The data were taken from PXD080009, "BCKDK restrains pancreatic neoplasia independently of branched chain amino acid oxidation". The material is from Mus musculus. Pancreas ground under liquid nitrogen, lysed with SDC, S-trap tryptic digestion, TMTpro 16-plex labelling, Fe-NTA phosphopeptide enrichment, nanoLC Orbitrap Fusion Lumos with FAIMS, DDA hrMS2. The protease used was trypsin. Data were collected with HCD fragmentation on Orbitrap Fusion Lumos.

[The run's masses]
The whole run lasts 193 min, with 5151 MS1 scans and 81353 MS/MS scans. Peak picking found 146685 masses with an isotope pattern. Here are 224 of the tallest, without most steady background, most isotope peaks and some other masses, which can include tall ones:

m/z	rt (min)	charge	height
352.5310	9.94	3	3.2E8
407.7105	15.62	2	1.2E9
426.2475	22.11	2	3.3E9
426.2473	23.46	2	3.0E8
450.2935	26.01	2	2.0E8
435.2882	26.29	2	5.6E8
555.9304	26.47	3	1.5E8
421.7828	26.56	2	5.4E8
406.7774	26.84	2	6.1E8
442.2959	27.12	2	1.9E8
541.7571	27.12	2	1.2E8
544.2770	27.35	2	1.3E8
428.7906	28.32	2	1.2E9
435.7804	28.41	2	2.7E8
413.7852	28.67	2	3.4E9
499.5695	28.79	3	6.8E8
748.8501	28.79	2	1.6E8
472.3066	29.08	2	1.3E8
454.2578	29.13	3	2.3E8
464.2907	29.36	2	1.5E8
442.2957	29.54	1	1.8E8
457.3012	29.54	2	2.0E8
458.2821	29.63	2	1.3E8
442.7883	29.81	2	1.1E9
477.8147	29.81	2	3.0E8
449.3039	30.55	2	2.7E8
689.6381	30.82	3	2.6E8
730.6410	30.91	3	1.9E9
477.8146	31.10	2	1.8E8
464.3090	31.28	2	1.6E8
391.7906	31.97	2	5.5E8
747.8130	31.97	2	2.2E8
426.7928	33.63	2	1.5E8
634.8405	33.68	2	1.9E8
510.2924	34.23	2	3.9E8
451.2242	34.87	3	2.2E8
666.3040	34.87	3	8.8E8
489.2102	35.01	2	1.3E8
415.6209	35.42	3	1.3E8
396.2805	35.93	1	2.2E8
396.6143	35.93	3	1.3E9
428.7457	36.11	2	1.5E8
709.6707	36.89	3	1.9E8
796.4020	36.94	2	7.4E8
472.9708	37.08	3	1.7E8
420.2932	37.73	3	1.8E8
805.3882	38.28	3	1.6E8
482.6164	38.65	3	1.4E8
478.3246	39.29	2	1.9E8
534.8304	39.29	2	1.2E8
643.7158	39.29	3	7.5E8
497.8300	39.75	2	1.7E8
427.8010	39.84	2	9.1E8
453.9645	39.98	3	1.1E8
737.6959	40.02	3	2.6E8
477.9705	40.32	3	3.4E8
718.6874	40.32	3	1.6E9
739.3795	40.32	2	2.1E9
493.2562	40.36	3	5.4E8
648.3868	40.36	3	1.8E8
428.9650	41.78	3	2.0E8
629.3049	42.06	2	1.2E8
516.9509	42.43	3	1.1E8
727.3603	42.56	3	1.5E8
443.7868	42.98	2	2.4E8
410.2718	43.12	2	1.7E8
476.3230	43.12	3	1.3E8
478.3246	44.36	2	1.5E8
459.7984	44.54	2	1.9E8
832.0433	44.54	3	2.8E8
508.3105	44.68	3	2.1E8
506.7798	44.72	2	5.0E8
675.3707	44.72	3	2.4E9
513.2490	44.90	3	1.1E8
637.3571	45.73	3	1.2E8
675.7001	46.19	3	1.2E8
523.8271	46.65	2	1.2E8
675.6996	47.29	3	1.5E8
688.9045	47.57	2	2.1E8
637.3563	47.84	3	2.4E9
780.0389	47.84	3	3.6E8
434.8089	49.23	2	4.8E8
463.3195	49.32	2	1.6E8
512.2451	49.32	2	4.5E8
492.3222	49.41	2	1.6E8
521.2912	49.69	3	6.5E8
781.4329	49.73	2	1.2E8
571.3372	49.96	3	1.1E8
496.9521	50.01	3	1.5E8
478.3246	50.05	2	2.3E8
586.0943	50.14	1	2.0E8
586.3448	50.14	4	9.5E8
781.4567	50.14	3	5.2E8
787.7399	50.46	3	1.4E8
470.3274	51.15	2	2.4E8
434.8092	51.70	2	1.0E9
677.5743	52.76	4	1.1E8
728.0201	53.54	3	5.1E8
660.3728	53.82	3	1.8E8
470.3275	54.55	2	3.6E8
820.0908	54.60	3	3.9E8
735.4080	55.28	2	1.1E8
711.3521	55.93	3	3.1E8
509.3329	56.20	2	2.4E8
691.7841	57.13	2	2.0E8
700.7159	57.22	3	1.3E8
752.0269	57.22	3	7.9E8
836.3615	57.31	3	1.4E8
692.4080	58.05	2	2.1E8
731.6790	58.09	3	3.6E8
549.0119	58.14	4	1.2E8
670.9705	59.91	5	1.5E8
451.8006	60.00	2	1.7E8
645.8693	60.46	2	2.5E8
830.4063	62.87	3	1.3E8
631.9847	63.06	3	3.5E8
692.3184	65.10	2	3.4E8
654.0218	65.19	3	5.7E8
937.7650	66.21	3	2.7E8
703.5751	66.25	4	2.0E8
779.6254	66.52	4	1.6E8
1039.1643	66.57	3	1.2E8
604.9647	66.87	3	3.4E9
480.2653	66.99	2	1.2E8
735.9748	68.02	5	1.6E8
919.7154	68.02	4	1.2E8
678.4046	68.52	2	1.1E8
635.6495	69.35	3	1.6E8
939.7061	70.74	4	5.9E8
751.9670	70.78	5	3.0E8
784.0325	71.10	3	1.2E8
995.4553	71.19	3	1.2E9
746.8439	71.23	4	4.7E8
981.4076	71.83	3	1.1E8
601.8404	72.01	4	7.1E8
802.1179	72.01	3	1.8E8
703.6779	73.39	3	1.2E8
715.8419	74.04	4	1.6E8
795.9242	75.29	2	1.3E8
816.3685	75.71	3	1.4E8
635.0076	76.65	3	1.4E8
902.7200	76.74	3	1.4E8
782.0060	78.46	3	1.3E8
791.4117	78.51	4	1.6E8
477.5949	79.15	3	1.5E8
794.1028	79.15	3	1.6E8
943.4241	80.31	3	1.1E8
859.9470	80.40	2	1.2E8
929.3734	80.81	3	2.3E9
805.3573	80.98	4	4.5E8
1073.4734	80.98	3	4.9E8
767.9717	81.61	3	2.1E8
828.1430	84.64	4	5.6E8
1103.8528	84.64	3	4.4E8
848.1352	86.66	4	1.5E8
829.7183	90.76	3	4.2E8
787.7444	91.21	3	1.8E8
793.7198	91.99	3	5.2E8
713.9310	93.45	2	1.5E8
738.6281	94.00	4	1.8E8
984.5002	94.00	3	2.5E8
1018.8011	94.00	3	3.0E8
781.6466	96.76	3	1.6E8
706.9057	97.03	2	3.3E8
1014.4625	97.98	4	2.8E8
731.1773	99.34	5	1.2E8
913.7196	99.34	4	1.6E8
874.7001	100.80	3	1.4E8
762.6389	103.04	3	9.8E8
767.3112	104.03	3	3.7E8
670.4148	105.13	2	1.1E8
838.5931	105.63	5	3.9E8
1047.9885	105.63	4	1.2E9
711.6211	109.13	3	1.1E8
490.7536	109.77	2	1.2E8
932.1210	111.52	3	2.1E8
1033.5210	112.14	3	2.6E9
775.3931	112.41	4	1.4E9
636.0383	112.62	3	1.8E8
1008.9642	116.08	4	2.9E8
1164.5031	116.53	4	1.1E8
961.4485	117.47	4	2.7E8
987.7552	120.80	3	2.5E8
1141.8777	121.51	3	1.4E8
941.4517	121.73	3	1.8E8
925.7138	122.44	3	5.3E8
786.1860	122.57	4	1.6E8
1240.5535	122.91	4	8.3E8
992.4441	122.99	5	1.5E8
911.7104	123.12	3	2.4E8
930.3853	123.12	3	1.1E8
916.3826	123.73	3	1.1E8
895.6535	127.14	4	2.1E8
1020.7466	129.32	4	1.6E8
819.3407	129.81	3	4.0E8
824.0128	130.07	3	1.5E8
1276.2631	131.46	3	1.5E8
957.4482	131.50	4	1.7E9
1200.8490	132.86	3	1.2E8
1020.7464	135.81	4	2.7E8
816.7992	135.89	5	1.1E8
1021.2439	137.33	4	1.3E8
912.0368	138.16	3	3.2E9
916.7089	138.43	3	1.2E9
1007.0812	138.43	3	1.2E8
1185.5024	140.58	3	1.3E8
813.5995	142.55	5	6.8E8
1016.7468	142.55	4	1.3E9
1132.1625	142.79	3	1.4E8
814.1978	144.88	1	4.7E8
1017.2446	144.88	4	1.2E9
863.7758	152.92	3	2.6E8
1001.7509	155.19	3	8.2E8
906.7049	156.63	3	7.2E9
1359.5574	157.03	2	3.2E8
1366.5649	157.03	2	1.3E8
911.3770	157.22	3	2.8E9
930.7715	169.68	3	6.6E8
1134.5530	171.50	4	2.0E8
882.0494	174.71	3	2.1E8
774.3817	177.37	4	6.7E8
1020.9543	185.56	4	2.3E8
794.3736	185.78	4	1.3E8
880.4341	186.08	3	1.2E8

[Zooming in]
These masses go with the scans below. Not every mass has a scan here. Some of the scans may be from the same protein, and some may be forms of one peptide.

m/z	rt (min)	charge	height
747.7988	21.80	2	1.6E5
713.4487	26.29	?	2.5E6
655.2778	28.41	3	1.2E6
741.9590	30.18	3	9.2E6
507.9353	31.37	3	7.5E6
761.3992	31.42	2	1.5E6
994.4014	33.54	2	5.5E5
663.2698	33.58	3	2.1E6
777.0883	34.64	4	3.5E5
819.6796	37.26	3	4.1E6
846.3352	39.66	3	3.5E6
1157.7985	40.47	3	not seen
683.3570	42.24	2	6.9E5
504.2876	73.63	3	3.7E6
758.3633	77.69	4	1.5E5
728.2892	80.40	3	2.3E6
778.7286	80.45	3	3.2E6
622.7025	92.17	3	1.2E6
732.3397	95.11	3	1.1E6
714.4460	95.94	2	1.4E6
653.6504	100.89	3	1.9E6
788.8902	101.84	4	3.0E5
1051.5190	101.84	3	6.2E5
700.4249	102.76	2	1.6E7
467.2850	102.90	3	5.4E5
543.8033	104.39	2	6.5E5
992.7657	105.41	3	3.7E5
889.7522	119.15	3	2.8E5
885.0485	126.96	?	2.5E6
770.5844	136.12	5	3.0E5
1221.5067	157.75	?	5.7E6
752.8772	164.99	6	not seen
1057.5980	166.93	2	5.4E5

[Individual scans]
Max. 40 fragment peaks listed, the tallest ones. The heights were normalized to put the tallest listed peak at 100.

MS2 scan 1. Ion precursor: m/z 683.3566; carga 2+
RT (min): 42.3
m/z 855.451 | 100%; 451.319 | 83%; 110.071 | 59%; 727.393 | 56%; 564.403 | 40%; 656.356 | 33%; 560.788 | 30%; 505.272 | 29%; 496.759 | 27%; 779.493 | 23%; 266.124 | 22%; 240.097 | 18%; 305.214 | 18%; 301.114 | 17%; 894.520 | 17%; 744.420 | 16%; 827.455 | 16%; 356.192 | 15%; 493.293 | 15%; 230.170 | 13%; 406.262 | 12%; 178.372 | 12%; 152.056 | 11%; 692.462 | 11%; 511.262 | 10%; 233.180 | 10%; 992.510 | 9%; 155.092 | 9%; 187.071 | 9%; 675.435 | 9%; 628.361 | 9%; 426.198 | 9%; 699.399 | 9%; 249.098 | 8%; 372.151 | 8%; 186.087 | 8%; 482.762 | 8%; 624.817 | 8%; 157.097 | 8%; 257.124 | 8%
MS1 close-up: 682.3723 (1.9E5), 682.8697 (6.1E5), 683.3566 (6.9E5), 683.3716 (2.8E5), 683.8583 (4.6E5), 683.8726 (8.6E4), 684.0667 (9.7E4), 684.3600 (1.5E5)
Putative IDs:
#1 [+304.2071]-TSYAQHQQV: confident
From: Small ribosomal subunit protein eS1 (Rps3a, P97351)
Assigned peaks: 110.071 H immonium | 257.124 internal-QQ | 266.124 internal-QH | 305.214 cleaved tag | 356.192 y3-H2O | 406.262 b1 | 493.293 b2 | 496.759 b6++ | 511.262 y4 | 560.788 b7++ | 624.817 b8++ | 628.361 a3 | 656.356 b3 | 699.399 a4 | 727.393 b4 | 827.455 a5 | 855.451 b5 | 992.510 b6

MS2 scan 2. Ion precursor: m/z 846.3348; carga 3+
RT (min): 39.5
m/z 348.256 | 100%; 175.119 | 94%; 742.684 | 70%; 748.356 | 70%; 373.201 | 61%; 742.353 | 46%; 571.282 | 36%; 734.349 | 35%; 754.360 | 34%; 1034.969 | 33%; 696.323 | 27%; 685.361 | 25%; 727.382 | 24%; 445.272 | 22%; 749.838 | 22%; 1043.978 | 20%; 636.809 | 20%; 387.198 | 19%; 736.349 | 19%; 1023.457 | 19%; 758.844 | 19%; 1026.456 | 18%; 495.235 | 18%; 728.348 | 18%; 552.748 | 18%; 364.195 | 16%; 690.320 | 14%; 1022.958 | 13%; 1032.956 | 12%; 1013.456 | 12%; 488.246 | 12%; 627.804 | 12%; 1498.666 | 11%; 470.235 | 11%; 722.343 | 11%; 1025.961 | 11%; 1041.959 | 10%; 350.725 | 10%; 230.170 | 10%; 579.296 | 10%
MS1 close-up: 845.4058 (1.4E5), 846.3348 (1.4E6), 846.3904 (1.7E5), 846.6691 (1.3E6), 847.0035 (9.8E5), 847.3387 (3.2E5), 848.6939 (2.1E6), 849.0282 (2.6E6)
Putative IDs:
#1 [+304.2071]-AS[+79.9663]VRGS[+79.9663]S[+79.9663]EDDEDTRTPDR: leaning
From: LEM domain-containing protein 2 (Lemd2, Q6DVA0), if the peptide is right
Assigned peaks: 175.119 y1 | 348.256 a1 | 350.725 b4-H3PO4++ | 364.195 y6-H2O++ | 373.201 y6++ | 387.198 y3 | 445.272 b2-H3PO4 | 470.235 y4-H2O | 488.246 y4 | 495.235 y8++ | 552.748 y9++ | 727.382 y6-H2O

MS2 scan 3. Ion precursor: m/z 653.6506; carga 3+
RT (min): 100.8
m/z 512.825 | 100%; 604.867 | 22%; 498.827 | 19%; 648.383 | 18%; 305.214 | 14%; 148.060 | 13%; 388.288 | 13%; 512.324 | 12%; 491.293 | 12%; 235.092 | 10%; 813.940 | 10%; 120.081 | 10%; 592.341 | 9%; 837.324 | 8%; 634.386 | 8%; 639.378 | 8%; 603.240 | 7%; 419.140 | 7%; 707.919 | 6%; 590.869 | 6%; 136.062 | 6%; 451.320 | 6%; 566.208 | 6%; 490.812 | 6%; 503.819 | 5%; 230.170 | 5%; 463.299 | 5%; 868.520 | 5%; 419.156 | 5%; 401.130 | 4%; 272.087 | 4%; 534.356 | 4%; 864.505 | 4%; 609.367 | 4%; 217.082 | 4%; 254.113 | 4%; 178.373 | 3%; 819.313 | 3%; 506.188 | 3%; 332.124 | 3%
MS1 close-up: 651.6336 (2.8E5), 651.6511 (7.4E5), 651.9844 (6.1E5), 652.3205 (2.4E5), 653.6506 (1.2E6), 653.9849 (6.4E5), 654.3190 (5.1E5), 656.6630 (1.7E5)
Putative IDs:
#1 [+304.2071]-WTK[+304.2071]PSSFS[+79.9663]DSE: leaning
#2 [+304.2071]-WTK[+304.2071]PSS[+79.9663]FSDSE: doubtful
#3 [+304.2071]-WTK[+304.2071]PS[+79.9663]SFSDSE: doubtful
From: LEM domain-containing protein 2 (Lemd2, Q6DVA0)
Assigned peaks (top candidate): 120.081 F immonium | 148.060 y1 | 217.082 y2-H2O | 235.092 y2 | 305.214 cleaved tag | 419.140 y4-H3PO4 | 463.299 a1 | 491.293 b1 | 503.819 b3-H2O++ | 512.825 b3++ | 534.356 internal-TK[+304.2071] | 566.208 y5-H3PO4 | 592.341 b2 | 604.867 b5++ | 639.378 b6-H2O++ | 648.383 b6++ | 813.940 b9-H3PO4++ | 837.324 y8-H3PO4

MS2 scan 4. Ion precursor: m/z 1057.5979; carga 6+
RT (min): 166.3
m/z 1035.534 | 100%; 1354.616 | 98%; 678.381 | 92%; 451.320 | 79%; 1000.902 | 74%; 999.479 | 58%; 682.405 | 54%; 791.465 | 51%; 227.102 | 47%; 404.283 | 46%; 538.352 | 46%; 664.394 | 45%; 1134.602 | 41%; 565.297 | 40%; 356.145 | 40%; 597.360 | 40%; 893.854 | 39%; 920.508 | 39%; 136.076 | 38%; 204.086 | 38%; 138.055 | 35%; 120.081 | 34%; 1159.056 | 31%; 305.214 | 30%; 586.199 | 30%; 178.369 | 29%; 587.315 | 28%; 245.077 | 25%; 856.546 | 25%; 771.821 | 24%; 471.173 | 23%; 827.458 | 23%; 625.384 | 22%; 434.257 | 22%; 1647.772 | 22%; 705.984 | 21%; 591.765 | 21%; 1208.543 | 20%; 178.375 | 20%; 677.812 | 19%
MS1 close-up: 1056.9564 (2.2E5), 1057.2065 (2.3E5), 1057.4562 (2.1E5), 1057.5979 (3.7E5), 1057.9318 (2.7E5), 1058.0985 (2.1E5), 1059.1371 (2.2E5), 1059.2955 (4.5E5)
Putative IDs: unidentified

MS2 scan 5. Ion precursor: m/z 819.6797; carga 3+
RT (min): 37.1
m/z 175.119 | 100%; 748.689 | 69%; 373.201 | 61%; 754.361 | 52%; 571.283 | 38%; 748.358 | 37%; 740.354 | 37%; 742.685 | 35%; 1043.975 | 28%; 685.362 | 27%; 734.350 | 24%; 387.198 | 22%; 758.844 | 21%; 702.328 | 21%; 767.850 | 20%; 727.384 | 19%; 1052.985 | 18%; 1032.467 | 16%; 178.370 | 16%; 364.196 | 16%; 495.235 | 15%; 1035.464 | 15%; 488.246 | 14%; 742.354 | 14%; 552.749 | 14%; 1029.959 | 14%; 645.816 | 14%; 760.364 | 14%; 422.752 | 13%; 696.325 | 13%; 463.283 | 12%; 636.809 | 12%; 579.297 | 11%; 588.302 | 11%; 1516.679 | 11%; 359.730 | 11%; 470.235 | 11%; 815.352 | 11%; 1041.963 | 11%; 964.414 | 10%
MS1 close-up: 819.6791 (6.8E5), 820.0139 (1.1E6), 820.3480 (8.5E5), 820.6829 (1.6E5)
Putative IDs:
#1 [+304.2071]-ASVRGS[+79.9663]SEDDEDTRT[+79.9663]PDR: tentative
#2 [+304.2071]-ASVRGS[+79.9663]SEDDEDT[+79.9663]RTPDR: tentative
#3 [+304.2071]-ASVRGSS[+79.9663]EDDEDTRT[+79.9663]PDR: doubtful
#4 [+304.2071]-ASVRGSS[+79.9663]EDDEDT[+79.9663]RTPDR: doubtful
From: LEM domain-containing protein 2 (Lemd2, Q6DVA0)
Assigned peaks (top candidate): 175.119 y1 | 359.730 b4++ | 364.196 y6-H3PO4++ | 387.198 y3 | 422.752 b6-H3PO4++ | 463.283 b2 | 470.235 y4-H3PO4 | 588.302 b9-H3PO4++ | 645.816 b10-H3PO4++ | 727.384 y6-H3PO4 | 767.850 b12-H3PO4++ | 1035.464 b16-H3PO4++

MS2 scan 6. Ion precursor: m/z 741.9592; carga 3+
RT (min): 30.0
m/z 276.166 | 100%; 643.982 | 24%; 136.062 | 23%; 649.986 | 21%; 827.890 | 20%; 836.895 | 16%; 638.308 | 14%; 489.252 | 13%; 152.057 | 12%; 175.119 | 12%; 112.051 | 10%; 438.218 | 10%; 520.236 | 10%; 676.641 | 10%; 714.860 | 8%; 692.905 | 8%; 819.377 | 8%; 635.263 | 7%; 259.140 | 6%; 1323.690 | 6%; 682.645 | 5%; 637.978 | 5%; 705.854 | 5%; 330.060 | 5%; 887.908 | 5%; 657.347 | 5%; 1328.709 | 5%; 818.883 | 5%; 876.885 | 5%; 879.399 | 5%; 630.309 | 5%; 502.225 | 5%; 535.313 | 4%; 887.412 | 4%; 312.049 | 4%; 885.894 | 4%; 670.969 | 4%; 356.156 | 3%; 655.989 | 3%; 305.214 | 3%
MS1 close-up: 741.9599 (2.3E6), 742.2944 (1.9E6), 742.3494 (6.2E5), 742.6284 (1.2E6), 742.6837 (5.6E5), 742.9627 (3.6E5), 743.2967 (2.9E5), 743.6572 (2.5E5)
Putative IDs:
#1 [+304.2071]-RAS[+79.9663]VRGS[+79.9663]S[+79.9663]EDDEDTR: leaning
From: LEM domain-containing protein 2 (Lemd2, Q6DVA0), if the peptide is right
Assigned peaks: 175.119 y1 | 259.140 y2-NH3 | 276.166 y2 | 305.214 cleaved tag | 502.225 y4-H2O | 520.236 y4 | 635.263 y5

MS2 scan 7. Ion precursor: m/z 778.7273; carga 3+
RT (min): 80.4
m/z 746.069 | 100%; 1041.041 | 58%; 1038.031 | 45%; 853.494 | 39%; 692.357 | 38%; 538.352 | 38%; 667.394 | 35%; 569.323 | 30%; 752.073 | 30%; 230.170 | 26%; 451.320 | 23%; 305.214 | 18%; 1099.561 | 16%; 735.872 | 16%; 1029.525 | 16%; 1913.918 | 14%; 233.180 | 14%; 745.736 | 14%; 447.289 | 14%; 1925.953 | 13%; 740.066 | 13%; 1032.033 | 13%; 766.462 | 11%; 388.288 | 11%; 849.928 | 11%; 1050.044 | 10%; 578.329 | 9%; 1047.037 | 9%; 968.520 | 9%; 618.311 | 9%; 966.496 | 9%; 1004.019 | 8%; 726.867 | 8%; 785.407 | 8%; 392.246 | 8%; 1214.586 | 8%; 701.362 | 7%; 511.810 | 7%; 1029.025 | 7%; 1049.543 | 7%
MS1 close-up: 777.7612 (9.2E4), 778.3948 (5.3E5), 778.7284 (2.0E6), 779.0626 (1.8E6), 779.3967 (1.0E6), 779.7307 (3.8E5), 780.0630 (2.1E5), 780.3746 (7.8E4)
Putative IDs:
#1 [+304.2071]-SK[+304.2071]S[+79.9663]EDMDSVESK[+304.2071]: fairly confident
#2 [+304.2071]-S[+79.9663]K[+304.2071]SEDMDSVESK[+304.2071]: doubtful
From: Activating transcription factor 7-interacting protein 1 (Atf7ip, Q7TT18)
Assigned peaks (top candidate): 305.214 cleaved tag | 392.246 b1 | 447.289 b3-H3PO4++ | 451.320 y1 | 511.810 b4-H3PO4++ | 538.352 y2 | 569.323 b5-H3PO4++ | 618.311 b5++ | 667.394 y3 | 692.357 b7-H3PO4++ | 735.872 b8-H3PO4++ | 746.069 prec-H3PO4+++ | 766.462 y4 | 785.407 b9-H3PO4++ | 849.928 b10-H3PO4++ | 853.494 y5 | 968.520 y6 | 1099.561 y7 | 1214.586 y8

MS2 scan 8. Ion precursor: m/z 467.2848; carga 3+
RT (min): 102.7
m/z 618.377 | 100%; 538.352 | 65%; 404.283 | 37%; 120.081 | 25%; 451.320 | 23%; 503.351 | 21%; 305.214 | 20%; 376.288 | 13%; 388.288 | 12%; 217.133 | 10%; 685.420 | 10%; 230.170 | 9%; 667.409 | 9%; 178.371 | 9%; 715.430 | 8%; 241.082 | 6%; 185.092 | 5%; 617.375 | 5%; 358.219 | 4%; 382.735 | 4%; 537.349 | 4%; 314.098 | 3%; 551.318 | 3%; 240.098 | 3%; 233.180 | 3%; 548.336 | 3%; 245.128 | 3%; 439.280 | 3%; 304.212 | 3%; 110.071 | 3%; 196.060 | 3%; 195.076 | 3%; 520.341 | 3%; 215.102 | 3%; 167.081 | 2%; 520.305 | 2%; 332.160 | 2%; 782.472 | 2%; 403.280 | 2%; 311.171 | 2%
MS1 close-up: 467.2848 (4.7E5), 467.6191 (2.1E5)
Putative IDs:
#1 [+304.2071]-VVDPFSK[+304.2071]: confident
From: Small ribosomal subunit protein eS1 (Rps3a, P97351)
Assigned peaks: 120.081 F immonium | 215.102 internal-VD | 217.133 internal-PF-CO | 245.128 internal-PF | 305.214 cleaved tag | 332.160 internal-PFS | 376.288 a1 | 382.735 y4-H2O++ | 404.283 b1 | 451.320 y1 | 503.351 b2 | 520.341 y2-H2O | 538.352 y2 | 618.377 b3 | 667.409 y3-H2O | 685.420 y3 | 715.430 b4 | 782.472 y4

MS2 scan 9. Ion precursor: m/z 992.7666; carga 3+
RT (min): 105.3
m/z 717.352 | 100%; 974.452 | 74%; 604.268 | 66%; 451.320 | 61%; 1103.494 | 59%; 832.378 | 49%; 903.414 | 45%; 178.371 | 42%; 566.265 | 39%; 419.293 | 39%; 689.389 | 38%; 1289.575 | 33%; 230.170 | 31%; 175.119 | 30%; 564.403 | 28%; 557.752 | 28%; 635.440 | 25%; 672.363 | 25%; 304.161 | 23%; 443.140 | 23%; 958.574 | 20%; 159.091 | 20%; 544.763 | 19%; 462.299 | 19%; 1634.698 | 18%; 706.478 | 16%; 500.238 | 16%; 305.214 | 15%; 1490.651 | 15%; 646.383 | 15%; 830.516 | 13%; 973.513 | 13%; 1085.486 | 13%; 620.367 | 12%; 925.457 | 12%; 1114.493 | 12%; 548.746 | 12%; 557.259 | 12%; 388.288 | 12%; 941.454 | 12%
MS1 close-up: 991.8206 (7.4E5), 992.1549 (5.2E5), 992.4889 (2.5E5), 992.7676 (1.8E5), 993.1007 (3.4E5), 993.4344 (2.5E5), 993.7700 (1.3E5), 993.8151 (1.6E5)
Putative IDs:
#1 [+304.2071]-RSAS[+79.9663]PDDDLGSSNWEAADLGNEER selected as M+1: fairly confident
From: Small acidic protein (Smap, Q9R0P4)
Assigned peaks: 159.091 W immonium | 175.119 y1 | 304.161 y2 | 305.214 cleaved tag | 443.140 internal-PDDD | 604.268 y5 | 717.352 y6 | 832.378 y7 | 903.414 y8 | 974.452 y9 | 1085.486 y10-H2O | 1103.494 y10 | 1289.575 y11 | 1490.651 y13 | 1634.698 y15

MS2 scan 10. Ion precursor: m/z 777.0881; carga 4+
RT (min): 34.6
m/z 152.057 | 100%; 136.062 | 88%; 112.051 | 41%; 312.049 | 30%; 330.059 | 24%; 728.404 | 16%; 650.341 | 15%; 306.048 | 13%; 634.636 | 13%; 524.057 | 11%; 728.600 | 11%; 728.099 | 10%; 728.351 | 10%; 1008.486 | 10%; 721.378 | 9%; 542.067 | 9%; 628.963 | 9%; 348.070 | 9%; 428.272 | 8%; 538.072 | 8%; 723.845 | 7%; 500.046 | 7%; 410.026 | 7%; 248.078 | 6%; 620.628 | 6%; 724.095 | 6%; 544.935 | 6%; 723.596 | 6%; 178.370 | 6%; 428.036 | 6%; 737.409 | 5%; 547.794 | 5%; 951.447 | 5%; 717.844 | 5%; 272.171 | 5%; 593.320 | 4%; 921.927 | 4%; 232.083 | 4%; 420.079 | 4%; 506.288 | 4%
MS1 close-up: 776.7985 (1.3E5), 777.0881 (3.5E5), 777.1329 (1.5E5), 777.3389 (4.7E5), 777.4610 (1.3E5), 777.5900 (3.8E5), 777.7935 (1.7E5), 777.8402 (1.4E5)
Putative IDs:
#1 [+304.2071]-GGSSGATGEPGDS[+79.9663]S[+79.9663]DREPGRPSGDRPR: tentative
#2 [+304.2071]-GGSSGATGEPGDS[+79.9663]SDREPGRPS[+79.9663]GDRPR: doubtful
#3 [+304.2071]-GGSSGATGEPGDSS[+79.9663]DREPGRPS[+79.9663]GDRPR: doubtful
#4 [+304.2071]-GGSSGAT[+79.9663]GEPGDSS[+79.9663]DREPGRPSGDRPR: doubtful
From: Fibrosin (Fbrs, A0A1N9PTV1)
Assigned peaks (top candidate): 272.171 y2 | 428.272 y3 | 506.288 b3 | 547.794 y10++ | 593.320 b4 | 650.341 b5 | 721.378 b6 | 1008.486 b9

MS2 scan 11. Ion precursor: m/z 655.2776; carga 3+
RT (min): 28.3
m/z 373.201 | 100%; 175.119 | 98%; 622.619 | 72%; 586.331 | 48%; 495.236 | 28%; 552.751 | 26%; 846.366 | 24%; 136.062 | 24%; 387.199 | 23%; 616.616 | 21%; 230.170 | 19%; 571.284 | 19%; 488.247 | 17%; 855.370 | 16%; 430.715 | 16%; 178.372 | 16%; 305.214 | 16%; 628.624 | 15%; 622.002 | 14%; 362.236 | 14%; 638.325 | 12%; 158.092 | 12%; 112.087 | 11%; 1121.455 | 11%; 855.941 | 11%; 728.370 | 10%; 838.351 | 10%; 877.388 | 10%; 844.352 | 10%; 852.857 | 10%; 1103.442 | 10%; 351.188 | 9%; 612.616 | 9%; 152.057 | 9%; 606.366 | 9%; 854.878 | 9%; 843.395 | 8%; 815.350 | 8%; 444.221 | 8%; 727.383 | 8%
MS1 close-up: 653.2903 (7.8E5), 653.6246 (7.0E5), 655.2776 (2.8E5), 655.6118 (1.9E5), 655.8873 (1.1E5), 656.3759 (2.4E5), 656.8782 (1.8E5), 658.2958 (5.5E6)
Putative IDs:
#1 [+304.2071]-GSS[+79.9663]EDDEDTRTPDR: tentative
#2 [+304.2071]-GS[+79.9663]SEDDEDTRTPDR: tentative
From: LEM domain-containing protein 2 (Lemd2, Q6DVA0)
Assigned peaks (top candidate): 112.087 R-NH3 immonium | 158.092 y1-NH3 | 175.119 y1 | 305.214 cleaved tag | 362.236 b1 | 373.201 y6++ | 387.199 y3 | 430.715 y7++ | 488.247 y4 | 495.236 y8++ | 552.751 y9++ | 622.619 prec-H3PO4+++ | 727.383 y6-H2O | 728.370 y6-NH3 | 843.395 y7-NH3 | 846.366 b13-H3PO4++ | 877.388 b6-H3PO4 | 1121.455 b8-H3PO4

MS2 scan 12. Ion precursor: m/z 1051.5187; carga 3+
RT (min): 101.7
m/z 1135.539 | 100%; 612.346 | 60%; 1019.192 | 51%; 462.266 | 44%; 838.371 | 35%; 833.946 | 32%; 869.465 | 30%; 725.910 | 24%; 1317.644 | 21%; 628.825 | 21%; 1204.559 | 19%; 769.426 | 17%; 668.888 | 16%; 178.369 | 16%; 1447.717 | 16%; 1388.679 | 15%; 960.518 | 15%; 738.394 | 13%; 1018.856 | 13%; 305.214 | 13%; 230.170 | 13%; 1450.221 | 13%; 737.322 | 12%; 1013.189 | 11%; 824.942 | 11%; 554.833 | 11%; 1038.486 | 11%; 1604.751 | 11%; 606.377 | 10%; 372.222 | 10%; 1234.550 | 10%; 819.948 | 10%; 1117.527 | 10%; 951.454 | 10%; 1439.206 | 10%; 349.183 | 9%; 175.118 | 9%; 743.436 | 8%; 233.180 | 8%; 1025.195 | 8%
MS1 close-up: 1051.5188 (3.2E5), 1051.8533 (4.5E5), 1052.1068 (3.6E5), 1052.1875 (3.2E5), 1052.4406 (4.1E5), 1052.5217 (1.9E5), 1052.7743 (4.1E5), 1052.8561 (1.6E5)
Putative IDs:
#1 [+304.2071]-NK[+304.2071]QEDLNSEALS[+79.9663]PSITC[+57.0215]DLSSR: confident
From: Activating transcription factor 7-interacting protein 1 (Atf7ip, Q7TT18)
Assigned peaks: 175.118 y1 | 305.214 cleaved tag | 349.183 y3 | 462.266 y4 | 554.833 b4++ | 612.346 b5++ | 668.888 b6++ | 725.910 b7++ | 737.322 y6 | 769.426 b8++ | 824.942 b9-H2O++ | 833.946 b9++ | 838.371 y7 | 869.465 b10++ | 951.454 y8 | 960.518 b12-H3PO4++ | 1018.856 prec-H3PO4+++ | 1038.486 y9 | 1117.527 y10-H2O | 1135.539 y10 | 1204.559 y11-H3PO4 | 1317.644 y12-H3PO4 | 1388.679 y13-H3PO4 | 1604.751 y15-H3PO4

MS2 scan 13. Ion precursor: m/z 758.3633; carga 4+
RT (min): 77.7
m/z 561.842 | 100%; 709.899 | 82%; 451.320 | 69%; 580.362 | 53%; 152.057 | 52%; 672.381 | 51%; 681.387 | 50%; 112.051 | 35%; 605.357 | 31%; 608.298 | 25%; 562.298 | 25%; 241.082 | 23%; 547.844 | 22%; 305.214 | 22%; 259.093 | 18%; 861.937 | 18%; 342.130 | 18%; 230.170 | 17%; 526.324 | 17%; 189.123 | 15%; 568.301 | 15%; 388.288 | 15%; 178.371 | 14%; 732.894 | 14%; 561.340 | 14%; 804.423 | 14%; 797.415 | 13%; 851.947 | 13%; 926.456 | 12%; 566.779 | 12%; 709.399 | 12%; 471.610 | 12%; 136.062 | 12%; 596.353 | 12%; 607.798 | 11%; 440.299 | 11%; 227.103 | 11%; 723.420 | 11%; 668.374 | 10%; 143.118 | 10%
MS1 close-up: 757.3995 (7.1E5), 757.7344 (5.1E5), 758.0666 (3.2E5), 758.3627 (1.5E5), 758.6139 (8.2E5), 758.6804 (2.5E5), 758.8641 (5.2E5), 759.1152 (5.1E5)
Putative IDs:
#1 [+304.2071]-GEEESEVRGREEEEGWEEEK[+304.2071]: tentative
From: Cilia- and flagella-associated protein 251 (Cfap251, E9Q743), if the peptide is right
Assigned peaks: 305.214 cleaved tag | 451.320 y1 | 580.362 y2 | 709.399 y3

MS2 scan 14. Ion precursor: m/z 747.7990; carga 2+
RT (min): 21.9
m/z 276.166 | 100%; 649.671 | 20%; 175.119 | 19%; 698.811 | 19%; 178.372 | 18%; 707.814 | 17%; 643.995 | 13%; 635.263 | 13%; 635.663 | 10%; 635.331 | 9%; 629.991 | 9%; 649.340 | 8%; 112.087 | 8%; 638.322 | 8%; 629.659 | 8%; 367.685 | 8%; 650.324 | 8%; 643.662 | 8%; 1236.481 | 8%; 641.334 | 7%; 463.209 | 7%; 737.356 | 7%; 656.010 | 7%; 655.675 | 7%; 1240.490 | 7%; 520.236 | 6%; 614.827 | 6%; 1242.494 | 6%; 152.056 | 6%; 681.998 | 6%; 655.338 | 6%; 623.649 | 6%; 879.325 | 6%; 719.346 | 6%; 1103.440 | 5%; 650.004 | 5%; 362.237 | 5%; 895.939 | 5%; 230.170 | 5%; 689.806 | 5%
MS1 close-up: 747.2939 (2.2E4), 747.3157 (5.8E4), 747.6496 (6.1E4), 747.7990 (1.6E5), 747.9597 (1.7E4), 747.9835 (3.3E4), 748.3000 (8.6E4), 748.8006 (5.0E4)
Putative IDs:
#1 [+304.2071]-GSS[+79.9663]EDDEDTR: leaning
#2 [+304.2071]-GS[+79.9663]SEDDEDTR: doubtful
From: LEM domain-containing protein 2 (Lemd2, Q6DVA0)
Assigned peaks (top candidate): 112.087 R-NH3 immonium | 175.119 y1 | 276.166 y2 | 362.237 b1 | 520.236 y4 | 635.263 y5 | 698.811 prec-H3PO4++ | 879.325 y7

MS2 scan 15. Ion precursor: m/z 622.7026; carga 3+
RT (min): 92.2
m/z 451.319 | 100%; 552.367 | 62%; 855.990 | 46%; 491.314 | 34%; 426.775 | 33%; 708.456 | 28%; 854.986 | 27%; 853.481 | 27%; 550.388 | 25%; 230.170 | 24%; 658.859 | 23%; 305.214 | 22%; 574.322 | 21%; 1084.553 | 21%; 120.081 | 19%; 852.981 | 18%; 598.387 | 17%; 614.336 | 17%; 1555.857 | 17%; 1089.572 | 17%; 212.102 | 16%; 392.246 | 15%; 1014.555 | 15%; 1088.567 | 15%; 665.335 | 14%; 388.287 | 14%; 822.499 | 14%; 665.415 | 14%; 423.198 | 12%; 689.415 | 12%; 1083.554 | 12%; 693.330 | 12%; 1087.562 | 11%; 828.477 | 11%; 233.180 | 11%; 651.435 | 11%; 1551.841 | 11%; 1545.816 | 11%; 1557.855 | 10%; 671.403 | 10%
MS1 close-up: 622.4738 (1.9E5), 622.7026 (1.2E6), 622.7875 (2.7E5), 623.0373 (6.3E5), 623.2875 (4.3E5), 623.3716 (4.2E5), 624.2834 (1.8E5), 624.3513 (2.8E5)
Putative IDs:
#1 [+304.2071]-K[+304.2071]DWYDVK[+304.2071]: confident
From: Small ribosomal subunit protein eS1 (Rps3a, P97351)
Assigned peaks: 305.214 cleaved tag | 426.775 b2++ | 451.319 y1 | 550.388 y2 | 658.859 b5++ | 665.415 y3 | 828.477 y4 | 1014.555 y5

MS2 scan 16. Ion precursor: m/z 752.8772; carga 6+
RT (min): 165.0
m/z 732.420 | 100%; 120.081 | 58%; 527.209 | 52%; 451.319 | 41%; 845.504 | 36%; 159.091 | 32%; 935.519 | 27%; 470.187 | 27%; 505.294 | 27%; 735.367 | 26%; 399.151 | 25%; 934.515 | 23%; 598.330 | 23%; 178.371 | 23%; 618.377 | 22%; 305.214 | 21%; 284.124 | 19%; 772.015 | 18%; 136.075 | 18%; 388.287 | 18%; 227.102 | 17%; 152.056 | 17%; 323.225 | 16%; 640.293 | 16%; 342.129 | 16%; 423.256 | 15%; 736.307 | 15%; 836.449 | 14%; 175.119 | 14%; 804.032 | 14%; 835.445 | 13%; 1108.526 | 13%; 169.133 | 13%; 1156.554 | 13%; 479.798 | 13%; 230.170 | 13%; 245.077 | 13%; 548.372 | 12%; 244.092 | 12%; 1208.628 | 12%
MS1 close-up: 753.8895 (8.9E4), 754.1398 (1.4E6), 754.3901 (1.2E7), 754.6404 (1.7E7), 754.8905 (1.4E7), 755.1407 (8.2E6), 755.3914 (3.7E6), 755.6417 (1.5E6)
Putative IDs:
#1 [+304.2071]-EALNIIGDISTSTVSTPVPPPVDDTWLQNTSGHS[+79.9663]PTPQR: tentative
#2 [+304.2071]-EALNIIGDISTSTVSTPVPPPVDDTWLQNTS[+79.9663]GHSPTPQR: doubtful
From: Dynamin-2 (Dnm2, P39054), if the peptide is right
Assigned peaks (top candidate): 159.091 W immonium | 175.119 y1 | 305.214 cleaved tag | 505.294 b2 | 598.330 y5 | 618.377 b3 | 732.420 b4 | 804.032 y21+++ | 845.504 b5 | 1156.554 y21-H3PO4++

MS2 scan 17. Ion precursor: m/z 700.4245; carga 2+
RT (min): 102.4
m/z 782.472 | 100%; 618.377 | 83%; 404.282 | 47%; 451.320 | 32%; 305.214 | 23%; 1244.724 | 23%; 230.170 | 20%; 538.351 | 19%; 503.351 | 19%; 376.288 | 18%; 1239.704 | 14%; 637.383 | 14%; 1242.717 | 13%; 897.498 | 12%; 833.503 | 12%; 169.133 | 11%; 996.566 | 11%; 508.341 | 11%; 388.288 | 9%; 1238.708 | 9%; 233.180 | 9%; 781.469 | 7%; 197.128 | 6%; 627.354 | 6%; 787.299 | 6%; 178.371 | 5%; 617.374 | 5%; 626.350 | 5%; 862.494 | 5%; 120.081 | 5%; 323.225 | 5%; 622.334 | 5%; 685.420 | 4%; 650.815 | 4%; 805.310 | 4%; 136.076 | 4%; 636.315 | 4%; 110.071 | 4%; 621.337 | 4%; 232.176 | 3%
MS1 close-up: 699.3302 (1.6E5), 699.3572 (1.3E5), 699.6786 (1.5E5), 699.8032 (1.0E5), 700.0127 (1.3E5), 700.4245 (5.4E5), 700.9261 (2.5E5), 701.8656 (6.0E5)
The same neutral mass as scan 8, in a different charge state and at about the same time. Shared peaks include that scan's b1, b2, b3, y1, y2, y3 and y4.
Putative IDs:
#1 [+304.2071]-VVDPFSK[+304.2071]: confident
From: Small ribosomal subunit protein eS1 (Rps3a, P97351)
Assigned peaks: 120.081 F immonium | 305.214 cleaved tag | 376.288 a1 | 404.282 b1 | 451.320 y1 | 503.351 b2 | 538.351 y2 | 618.377 b3 | 685.420 y3 | 782.472 y4 | 862.494 b5 | 897.498 y5 | 996.566 y6

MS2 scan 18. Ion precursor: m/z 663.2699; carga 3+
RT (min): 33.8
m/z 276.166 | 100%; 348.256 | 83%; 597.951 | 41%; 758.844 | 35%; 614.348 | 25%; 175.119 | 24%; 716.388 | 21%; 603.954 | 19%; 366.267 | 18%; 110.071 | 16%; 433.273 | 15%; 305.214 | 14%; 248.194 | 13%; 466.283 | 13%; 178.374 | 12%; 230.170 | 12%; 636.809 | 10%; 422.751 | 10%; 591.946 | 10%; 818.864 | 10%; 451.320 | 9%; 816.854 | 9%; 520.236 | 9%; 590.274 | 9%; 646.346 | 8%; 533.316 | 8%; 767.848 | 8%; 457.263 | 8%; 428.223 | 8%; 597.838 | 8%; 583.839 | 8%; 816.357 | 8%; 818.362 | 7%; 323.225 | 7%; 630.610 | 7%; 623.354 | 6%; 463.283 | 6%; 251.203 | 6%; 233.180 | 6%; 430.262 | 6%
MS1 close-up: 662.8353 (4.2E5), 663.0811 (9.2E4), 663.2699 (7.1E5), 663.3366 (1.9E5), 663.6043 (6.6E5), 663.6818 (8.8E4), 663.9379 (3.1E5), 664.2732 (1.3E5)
Putative IDs:
#1 [+304.2071]-ASVRGS[+79.9663]S[+79.9663]EDDEDTR: leaning
#2 [+304.2071]-AS[+79.9663]VRGSS[+79.9663]EDDEDTR: doubtful
From: LEM domain-containing protein 2 (Lemd2, Q6DVA0)
Assigned peaks (top candidate): 175.119 y1 | 276.166 y2 | 305.214 cleaved tag | 348.256 a1 | 422.751 b6-H3PO4++ | 463.283 b2 | 520.236 y4 | 630.610 prec-H3PO4+++

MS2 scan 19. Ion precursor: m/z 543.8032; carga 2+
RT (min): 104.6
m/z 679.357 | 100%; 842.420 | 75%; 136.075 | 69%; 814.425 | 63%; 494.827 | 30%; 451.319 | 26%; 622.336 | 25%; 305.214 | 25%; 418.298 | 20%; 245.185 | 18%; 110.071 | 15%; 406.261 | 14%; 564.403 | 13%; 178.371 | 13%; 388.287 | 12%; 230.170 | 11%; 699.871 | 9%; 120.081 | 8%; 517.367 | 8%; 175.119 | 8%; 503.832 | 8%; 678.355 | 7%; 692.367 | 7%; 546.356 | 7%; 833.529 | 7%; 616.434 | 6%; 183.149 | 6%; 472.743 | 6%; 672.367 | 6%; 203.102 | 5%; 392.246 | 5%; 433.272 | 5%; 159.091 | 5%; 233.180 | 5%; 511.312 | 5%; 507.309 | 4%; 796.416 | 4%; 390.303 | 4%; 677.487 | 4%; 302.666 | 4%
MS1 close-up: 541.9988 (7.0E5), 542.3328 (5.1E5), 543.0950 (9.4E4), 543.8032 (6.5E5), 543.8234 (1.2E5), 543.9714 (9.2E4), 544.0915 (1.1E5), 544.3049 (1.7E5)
Putative IDs:
#1 [+304.2071]-TTDGYLL: fairly confident
From: Small ribosomal subunit protein eS1 (Rps3a, P97351)
Assigned peaks: 136.075 Y immonium | 245.185 y2 | 305.214 cleaved tag | 406.261 b1 | 507.309 b2 | 622.336 b3 | 679.357 b4 | 814.425 a5 | 842.420 b5

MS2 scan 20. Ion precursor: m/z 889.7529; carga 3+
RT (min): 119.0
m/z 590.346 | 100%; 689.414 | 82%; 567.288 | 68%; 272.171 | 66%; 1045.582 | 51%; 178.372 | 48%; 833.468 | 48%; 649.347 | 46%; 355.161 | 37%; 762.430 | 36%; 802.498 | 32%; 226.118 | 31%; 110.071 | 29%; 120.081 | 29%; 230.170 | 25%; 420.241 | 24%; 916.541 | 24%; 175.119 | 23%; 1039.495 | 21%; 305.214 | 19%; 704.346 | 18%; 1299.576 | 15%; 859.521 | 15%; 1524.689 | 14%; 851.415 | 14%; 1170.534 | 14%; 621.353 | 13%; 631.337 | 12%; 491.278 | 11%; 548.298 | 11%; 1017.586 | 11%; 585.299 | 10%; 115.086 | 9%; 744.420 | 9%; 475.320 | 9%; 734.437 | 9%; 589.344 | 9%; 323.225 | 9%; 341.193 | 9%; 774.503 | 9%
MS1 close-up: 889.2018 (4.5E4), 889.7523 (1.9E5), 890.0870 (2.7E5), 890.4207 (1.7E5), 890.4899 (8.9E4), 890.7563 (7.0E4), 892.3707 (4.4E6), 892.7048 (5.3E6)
Putative IDs:
#1 [+304.2071]-GLDVLGGEPQEMSTFHPES[+79.9663]PR: confident
From: Protocadherin Fat 3 (Fat3, Q8BNA6)
Assigned peaks: 110.071 H immonium | 120.081 F immonium | 175.119 y1 | 226.118 internal-PQ | 272.171 y2 | 305.214 cleaved tag | 341.193 y3-H3PO4 | 355.161 internal-EPQ | 475.320 b2 | 567.288 y5-H3PO4 | 590.346 b3 | 689.414 b4 | 704.346 y6-H3PO4 | 774.503 a5 | 802.498 b5 | 851.415 y7-H3PO4 | 859.521 b6 | 916.541 b7 | 1017.586 a8 | 1039.495 y9-H3PO4 | 1045.582 b8 | 1170.534 y10-H3PO4 | 1299.576 y11-H3PO4 | 1524.689 y13-H3PO4

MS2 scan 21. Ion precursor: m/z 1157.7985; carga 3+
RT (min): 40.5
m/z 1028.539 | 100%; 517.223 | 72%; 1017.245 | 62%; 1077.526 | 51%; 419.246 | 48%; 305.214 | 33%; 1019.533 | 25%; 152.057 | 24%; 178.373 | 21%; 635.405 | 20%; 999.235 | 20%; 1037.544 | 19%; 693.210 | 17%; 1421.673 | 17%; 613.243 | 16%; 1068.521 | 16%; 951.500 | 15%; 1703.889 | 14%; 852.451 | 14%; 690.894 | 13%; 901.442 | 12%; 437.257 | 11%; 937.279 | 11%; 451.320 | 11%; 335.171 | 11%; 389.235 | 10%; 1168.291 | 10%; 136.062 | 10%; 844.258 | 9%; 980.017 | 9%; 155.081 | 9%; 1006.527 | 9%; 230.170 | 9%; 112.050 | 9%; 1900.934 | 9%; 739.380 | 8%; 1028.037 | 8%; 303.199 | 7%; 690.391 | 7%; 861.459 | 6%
Putative IDs: no reliable match

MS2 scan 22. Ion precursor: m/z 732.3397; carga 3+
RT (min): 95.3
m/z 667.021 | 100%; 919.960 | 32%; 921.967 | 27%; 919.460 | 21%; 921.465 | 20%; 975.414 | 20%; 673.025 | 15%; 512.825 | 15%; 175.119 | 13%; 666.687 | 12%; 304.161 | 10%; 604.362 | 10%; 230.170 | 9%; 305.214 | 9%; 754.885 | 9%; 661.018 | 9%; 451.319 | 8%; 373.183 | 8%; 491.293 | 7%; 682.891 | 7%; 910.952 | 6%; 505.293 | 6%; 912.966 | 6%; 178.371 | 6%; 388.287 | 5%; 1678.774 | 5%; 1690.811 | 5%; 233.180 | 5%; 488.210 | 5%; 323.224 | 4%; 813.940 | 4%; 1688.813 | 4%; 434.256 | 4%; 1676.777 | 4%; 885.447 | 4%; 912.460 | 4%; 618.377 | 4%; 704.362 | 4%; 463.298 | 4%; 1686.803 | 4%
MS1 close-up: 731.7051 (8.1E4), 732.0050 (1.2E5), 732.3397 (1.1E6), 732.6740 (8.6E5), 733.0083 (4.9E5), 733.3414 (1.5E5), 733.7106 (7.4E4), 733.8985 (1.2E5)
Putative IDs:
#1 [+304.2071]-WTK[+304.2071]PSSFS[+79.9663]DS[+79.9663]ER: tentative
#2 [+304.2071]-WTK[+304.2071]PSS[+79.9663]FSDS[+79.9663]ER: doubtful
#3 [+304.2071]-WTK[+304.2071]PS[+79.9663]SFSDS[+79.9663]ER: doubtful
From: LEM domain-containing protein 2 (Lemd2, Q6DVA0)
Assigned peaks (top candidate): 175.119 y1 | 304.161 y2 | 305.214 cleaved tag | 373.183 y3-H3PO4 | 463.298 a1 | 488.210 y4-H3PO4 | 491.293 b1 | 512.825 b3++ | 813.940 b9-H3PO4++

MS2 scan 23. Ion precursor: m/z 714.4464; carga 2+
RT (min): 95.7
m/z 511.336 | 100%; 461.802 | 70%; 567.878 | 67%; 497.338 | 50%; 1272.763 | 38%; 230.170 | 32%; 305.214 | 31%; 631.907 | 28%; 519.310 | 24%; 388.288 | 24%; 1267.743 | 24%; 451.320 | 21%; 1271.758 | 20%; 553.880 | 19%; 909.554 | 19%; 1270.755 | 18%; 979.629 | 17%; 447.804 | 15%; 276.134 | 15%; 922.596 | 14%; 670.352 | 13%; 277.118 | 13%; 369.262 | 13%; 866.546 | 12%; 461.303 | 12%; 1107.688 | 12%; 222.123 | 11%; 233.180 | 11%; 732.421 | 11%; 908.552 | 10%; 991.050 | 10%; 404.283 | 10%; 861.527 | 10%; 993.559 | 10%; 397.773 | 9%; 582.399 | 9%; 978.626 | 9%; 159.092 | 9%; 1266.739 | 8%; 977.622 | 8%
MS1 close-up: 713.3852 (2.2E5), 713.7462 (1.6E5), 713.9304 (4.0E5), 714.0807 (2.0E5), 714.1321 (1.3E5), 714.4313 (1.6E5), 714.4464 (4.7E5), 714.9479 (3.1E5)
Putative IDs:
#1 [+304.2071]-K[+304.2071]GQVIQF: tentative
From: Large ribosomal subunit protein eL42 (Rpl36a, P83882), if the peptide is right
Assigned peaks: 276.134 y2-H2O | 277.118 y2-NH3 | 305.214 cleaved tag | 511.336 b4++ | 567.878 b5++ | 631.907 b6++ | 922.596 b3

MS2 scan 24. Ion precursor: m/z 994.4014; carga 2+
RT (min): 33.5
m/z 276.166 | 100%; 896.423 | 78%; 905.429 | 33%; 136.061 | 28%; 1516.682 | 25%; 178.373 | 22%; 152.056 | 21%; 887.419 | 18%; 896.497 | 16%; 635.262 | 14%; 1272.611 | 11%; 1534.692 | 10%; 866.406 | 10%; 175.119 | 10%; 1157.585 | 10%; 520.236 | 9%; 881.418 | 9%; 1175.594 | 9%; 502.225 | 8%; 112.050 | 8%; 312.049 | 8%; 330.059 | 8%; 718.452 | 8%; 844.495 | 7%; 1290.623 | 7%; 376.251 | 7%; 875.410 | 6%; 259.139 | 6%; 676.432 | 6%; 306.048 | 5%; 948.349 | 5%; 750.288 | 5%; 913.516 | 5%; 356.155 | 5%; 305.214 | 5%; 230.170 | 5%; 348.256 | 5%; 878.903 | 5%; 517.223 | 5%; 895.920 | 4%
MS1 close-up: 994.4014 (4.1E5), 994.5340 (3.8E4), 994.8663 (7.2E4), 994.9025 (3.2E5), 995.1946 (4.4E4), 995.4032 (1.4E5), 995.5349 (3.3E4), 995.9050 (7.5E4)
Putative IDs:
#1 [+304.2071]-ASVRGS[+79.9663]S[+79.9663]EDDEDTR: fairly confident
From: LEM domain-containing protein 2 (Lemd2, Q6DVA0)
Assigned peaks: 175.119 y1 | 259.139 y2-NH3 | 276.166 y2 | 305.214 cleaved tag | 348.256 a1 | 376.251 b1 | 502.225 y4-H2O | 520.236 y4 | 635.262 y5 | 718.452 b4 | 750.288 y6 | 844.495 b6-H3PO4 | 948.349 y8-H3PO4

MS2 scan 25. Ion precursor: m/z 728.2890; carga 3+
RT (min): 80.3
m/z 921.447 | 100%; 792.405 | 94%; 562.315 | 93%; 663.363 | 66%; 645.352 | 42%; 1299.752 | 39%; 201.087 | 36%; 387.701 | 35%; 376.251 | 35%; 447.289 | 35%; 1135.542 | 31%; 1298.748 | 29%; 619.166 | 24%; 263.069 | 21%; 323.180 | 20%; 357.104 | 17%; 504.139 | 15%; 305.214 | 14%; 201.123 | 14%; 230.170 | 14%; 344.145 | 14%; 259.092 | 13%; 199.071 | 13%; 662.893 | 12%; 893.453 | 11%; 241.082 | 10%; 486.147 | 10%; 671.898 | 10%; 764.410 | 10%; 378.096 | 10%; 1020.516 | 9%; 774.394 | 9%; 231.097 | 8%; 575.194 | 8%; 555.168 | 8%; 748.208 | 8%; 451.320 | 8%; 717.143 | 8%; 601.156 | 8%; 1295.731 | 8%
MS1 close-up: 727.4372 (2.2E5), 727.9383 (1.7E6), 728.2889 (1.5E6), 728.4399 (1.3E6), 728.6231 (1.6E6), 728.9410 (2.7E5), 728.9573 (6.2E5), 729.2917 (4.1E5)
Putative IDs:
#1 [+304.2071]-AADTEEVDIDM[+15.9949]DS[+79.9663]GDEA: confident
From: Methyl-CpG-binding domain protein 2 (Mbd2, Q9Z2E1)
Assigned peaks: 201.087 y2-H2O | 231.097 internal-TE | 241.082 internal-EE-H2O | 259.092 internal-EE | 263.069 internal-DM[+15.9949] | 305.214 cleaved tag | 344.145 internal-EVD | 376.251 b1 | 378.096 internal-DM[+15.9949]D | 447.289 b2 | 562.315 b3 | 575.194 y6-H3PO4 | 645.352 b4-H2O | 663.363 b4 | 764.410 a5 | 774.394 b5-H2O | 792.405 b5 | 893.453 a6 | 921.447 b6 | 1020.516 b7 | 1135.542 b8

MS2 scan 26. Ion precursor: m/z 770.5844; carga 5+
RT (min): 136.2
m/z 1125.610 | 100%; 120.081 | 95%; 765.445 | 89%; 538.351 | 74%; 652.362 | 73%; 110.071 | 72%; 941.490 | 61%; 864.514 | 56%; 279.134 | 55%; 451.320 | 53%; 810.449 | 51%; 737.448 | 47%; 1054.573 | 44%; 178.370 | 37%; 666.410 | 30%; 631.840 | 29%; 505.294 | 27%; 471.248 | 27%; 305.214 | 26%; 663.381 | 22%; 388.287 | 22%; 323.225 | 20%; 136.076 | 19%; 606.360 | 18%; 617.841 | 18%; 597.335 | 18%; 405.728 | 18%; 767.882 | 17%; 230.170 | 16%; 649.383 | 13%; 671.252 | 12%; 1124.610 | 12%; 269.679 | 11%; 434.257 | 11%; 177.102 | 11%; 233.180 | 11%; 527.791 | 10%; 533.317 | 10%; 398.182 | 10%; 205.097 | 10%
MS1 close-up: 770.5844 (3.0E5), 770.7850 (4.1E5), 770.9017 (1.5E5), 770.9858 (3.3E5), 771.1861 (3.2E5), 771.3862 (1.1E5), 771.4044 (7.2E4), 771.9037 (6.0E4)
Putative IDs:
#1 [+304.2071]-EAFLVLS[+79.9663]DEEDLSC[+57.0215]GK[+304.2071]DESEAVAQSK[+304.2071]: leaning
#2 [+304.2071]-EAFLVLSDEEDLSC[+57.0215]GK[+304.2071]DES[+79.9663]EAVAQSK[+304.2071]: doubtful
#3 [+304.2071]-EAFLVLSDEEDLS[+79.9663]C[+57.0215]GK[+304.2071]DESEAVAQSK[+304.2071]: doubtful
From: Activating transcription factor 7-interacting protein 1 (Atf7ip, Q7TT18)
Assigned peaks (top candidate): 120.081 F immonium | 269.679 y2++ | 305.214 cleaved tag | 434.257 b1 | 451.320 y1 | 505.294 b2 | 538.351 y2 | 649.383 y3-NH3 | 652.362 b3 | 666.410 y3 | 737.448 y4 | 765.445 b4 | 864.514 b5

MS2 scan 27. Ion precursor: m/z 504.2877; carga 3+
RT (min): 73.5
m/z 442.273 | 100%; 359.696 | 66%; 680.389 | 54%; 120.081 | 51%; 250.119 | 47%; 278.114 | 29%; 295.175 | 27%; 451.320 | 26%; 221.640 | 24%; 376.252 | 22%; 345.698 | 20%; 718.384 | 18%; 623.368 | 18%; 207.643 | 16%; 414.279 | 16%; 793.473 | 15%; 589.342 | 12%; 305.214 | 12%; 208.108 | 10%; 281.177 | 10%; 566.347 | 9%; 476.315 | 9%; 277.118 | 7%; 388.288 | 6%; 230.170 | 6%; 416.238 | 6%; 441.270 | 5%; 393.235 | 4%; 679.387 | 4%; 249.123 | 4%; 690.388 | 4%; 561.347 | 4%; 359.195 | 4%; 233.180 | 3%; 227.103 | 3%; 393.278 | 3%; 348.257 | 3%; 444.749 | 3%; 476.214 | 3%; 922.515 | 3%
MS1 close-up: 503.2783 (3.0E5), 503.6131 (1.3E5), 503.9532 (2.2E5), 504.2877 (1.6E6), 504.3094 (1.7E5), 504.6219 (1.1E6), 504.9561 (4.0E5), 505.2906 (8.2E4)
Putative IDs:
#1 [+304.2071]-HFELGGDK[+304.2071]: confident
From: Large ribosomal subunit protein eL42 (Rpl36a, P83882)
Assigned peaks: 120.081 F immonium | 221.640 b1++ | 249.123 internal-FE-CO | 277.118 internal-FE | 295.175 b2++ | 305.214 cleaved tag | 359.696 b3++ | 414.279 a1 | 416.238 b4++ | 442.273 b1 | 444.749 b5++ | 451.320 y1 | 561.347 a2 | 566.347 y2 | 589.342 b2 | 623.368 y3 | 680.389 y4 | 690.388 a3 | 718.384 b3 | 793.473 y5 | 922.515 y6

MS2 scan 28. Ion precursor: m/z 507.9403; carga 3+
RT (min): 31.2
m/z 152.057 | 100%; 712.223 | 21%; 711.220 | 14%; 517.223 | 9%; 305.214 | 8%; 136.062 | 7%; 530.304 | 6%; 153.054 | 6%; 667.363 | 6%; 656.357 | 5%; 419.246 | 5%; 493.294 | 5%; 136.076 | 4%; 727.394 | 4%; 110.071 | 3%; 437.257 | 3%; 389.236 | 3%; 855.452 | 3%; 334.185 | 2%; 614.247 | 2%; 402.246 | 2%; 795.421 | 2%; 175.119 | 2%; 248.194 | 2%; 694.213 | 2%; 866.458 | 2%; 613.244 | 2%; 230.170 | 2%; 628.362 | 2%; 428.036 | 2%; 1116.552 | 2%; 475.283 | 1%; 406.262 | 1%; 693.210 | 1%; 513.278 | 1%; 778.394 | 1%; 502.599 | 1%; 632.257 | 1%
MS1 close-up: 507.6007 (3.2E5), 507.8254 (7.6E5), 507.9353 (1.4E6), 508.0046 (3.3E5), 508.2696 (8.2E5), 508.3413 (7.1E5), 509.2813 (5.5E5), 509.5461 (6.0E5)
Relative to scan 1, this peptide measures about 156.10 Da heavier. The peaks in common include that scan's b1, b2, b3, b4 and b5. Shifted by that mass: that scan's y4 to 667.363 (y5 here).
Putative IDs:
#1 [+304.2071]-TSYAQHQQVR: confident
From: Small ribosomal subunit protein eS1 (Rps3a, P97351)
Assigned peaks: 110.071 H immonium | 136.076 Y immonium | 175.119 y1 | 305.214 cleaved tag | 334.185 y5++ | 402.246 y3 | 406.262 b1 | 475.283 b2-H2O | 493.294 b2 | 513.278 y4-NH3 | 530.304 y4 | 628.362 a3 | 656.357 b3 | 667.363 y5 | 727.394 b4 | 778.394 y6-NH3 | 795.421 y6 | 855.452 b5 | 866.458 y7 | 1116.552 y9

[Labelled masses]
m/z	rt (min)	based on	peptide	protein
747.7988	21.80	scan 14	[+304.2071]-GSS[+79.9663]EDDEDTR (site uncertain)	Lemd2
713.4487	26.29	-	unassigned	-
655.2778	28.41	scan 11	[+304.2071]-GSS[+79.9663]EDDEDTRTPDR (site uncertain)	Lemd2
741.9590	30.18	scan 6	[+304.2071]-RAS[+79.9663]VRGS[+79.9663]S[+79.9663]EDDEDTR (uncertain)	Lemd2, if the peptide is right
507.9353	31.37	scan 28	[+304.2071]-TSYAQHQQVR	Rps3a
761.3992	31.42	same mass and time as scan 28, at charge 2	[+304.2071]-TSYAQHQQVR	Rps3a
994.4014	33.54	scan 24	[+304.2071]-ASVRGS[+79.9663]S[+79.9663]EDDEDTR	Lemd2
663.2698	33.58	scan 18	[+304.2071]-ASVRGS[+79.9663]S[+79.9663]EDDEDTR (site uncertain)	Lemd2
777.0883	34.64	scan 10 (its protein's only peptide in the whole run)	[+304.2071]-GGSSGATGEPGDS[+79.9663]S[+79.9663]DREPGRPSGDRPR (site uncertain)	Fbrs (rests on one peptide)
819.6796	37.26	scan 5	[+304.2071]-ASVRGS[+79.9663]SEDDEDTRT[+79.9663]PDR (site uncertain)	Lemd2
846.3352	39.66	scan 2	[+304.2071]-AS[+79.9663]VRGS[+79.9663]S[+79.9663]EDDEDTRTPDR (uncertain)	Lemd2, if the peptide is right
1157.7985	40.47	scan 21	unassigned	-
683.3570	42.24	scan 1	[+304.2071]-TSYAQHQQV	Rps3a
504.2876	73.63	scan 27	[+304.2071]-HFELGGDK[+304.2071]	Rpl36a
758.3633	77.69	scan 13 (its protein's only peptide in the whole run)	[+304.2071]-GEEESEVRGREEEEGWEEEK[+304.2071] (uncertain)	Cfap251, if the peptide is right (rests on one peptide)
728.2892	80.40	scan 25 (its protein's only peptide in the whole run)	[+304.2071]-AADTEEVDIDM[+15.9949]DS[+79.9663]GDEA	Mbd2 (rests on one peptide)
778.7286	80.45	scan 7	[+304.2071]-SK[+304.2071]S[+79.9663]EDMDSVESK[+304.2071] (site uncertain)	Atf7ip
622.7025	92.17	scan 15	[+304.2071]-K[+304.2071]DWYDVK[+304.2071]	Rps3a
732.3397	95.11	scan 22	[+304.2071]-WTK[+304.2071]PSSFS[+79.9663]DS[+79.9663]ER (site uncertain)	Lemd2
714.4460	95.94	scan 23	[+304.2071]-K[+304.2071]GQVIQF (uncertain)	Rpl36a, if the peptide is right
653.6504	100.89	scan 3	[+304.2071]-WTK[+304.2071]PSSFS[+79.9663]DSE (site uncertain)	Lemd2
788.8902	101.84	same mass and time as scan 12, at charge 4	[+304.2071]-NK[+304.2071]QEDLNSEALS[+79.9663]PSITC[+57.0215]DLSSR	Atf7ip
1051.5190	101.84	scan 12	[+304.2071]-NK[+304.2071]QEDLNSEALS[+79.9663]PSITC[+57.0215]DLSSR	Atf7ip
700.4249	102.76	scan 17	[+304.2071]-VVDPFSK[+304.2071]	Rps3a
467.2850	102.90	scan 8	[+304.2071]-VVDPFSK[+304.2071]	Rps3a
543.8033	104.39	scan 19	[+304.2071]-TTDGYLL	Rps3a
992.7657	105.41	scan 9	[+304.2071]-RSAS[+79.9663]PDDDLGSSNWEAADLGNEER selected as M+1	Smap
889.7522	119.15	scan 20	[+304.2071]-GLDVLGGEPQEMSTFHPES[+79.9663]PR	Fat3
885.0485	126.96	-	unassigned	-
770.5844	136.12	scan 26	[+304.2071]-EAFLVLS[+79.9663]DEEDLSC[+57.0215]GK[+304.2071]DESEAVAQSK[+304.2071] (site uncertain)	Atf7ip
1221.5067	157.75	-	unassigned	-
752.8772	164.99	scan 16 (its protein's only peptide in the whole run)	[+304.2071]-EALNIIGDISTSTVSTPVPPPVDDTWLQNTSGHS[+79.9663]PTPQR (only a guess)	Dnm2, if the peptide is right (rests on one peptide)
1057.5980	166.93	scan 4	unassigned	-

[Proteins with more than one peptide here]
- Scans 1, 8, 15, 17, 19 and 28: 5 peptides of Small ribosomal subunit protein eS1 (Rps3a, P97351). These scans cover residues 21-34, 129-135 and 153-162 of its 264 residues.
- Scans 3, 5, 11, 14, 18, 22 and 24: 6 peptides of LEM domain-containing protein 2 (Lemd2, Q6DVA0). These scans cover residues 144-161 and 500-511 of its 511 residues. Scans 2 and 6 may belong here too.
- Scans 7, 12 and 26: 3 peptides of Activating transcription factor 7-interacting protein 1 (Atf7ip, Q7TT18). These scans cover residues 101-122, 527-552 and 591-602 of its 1306 residues.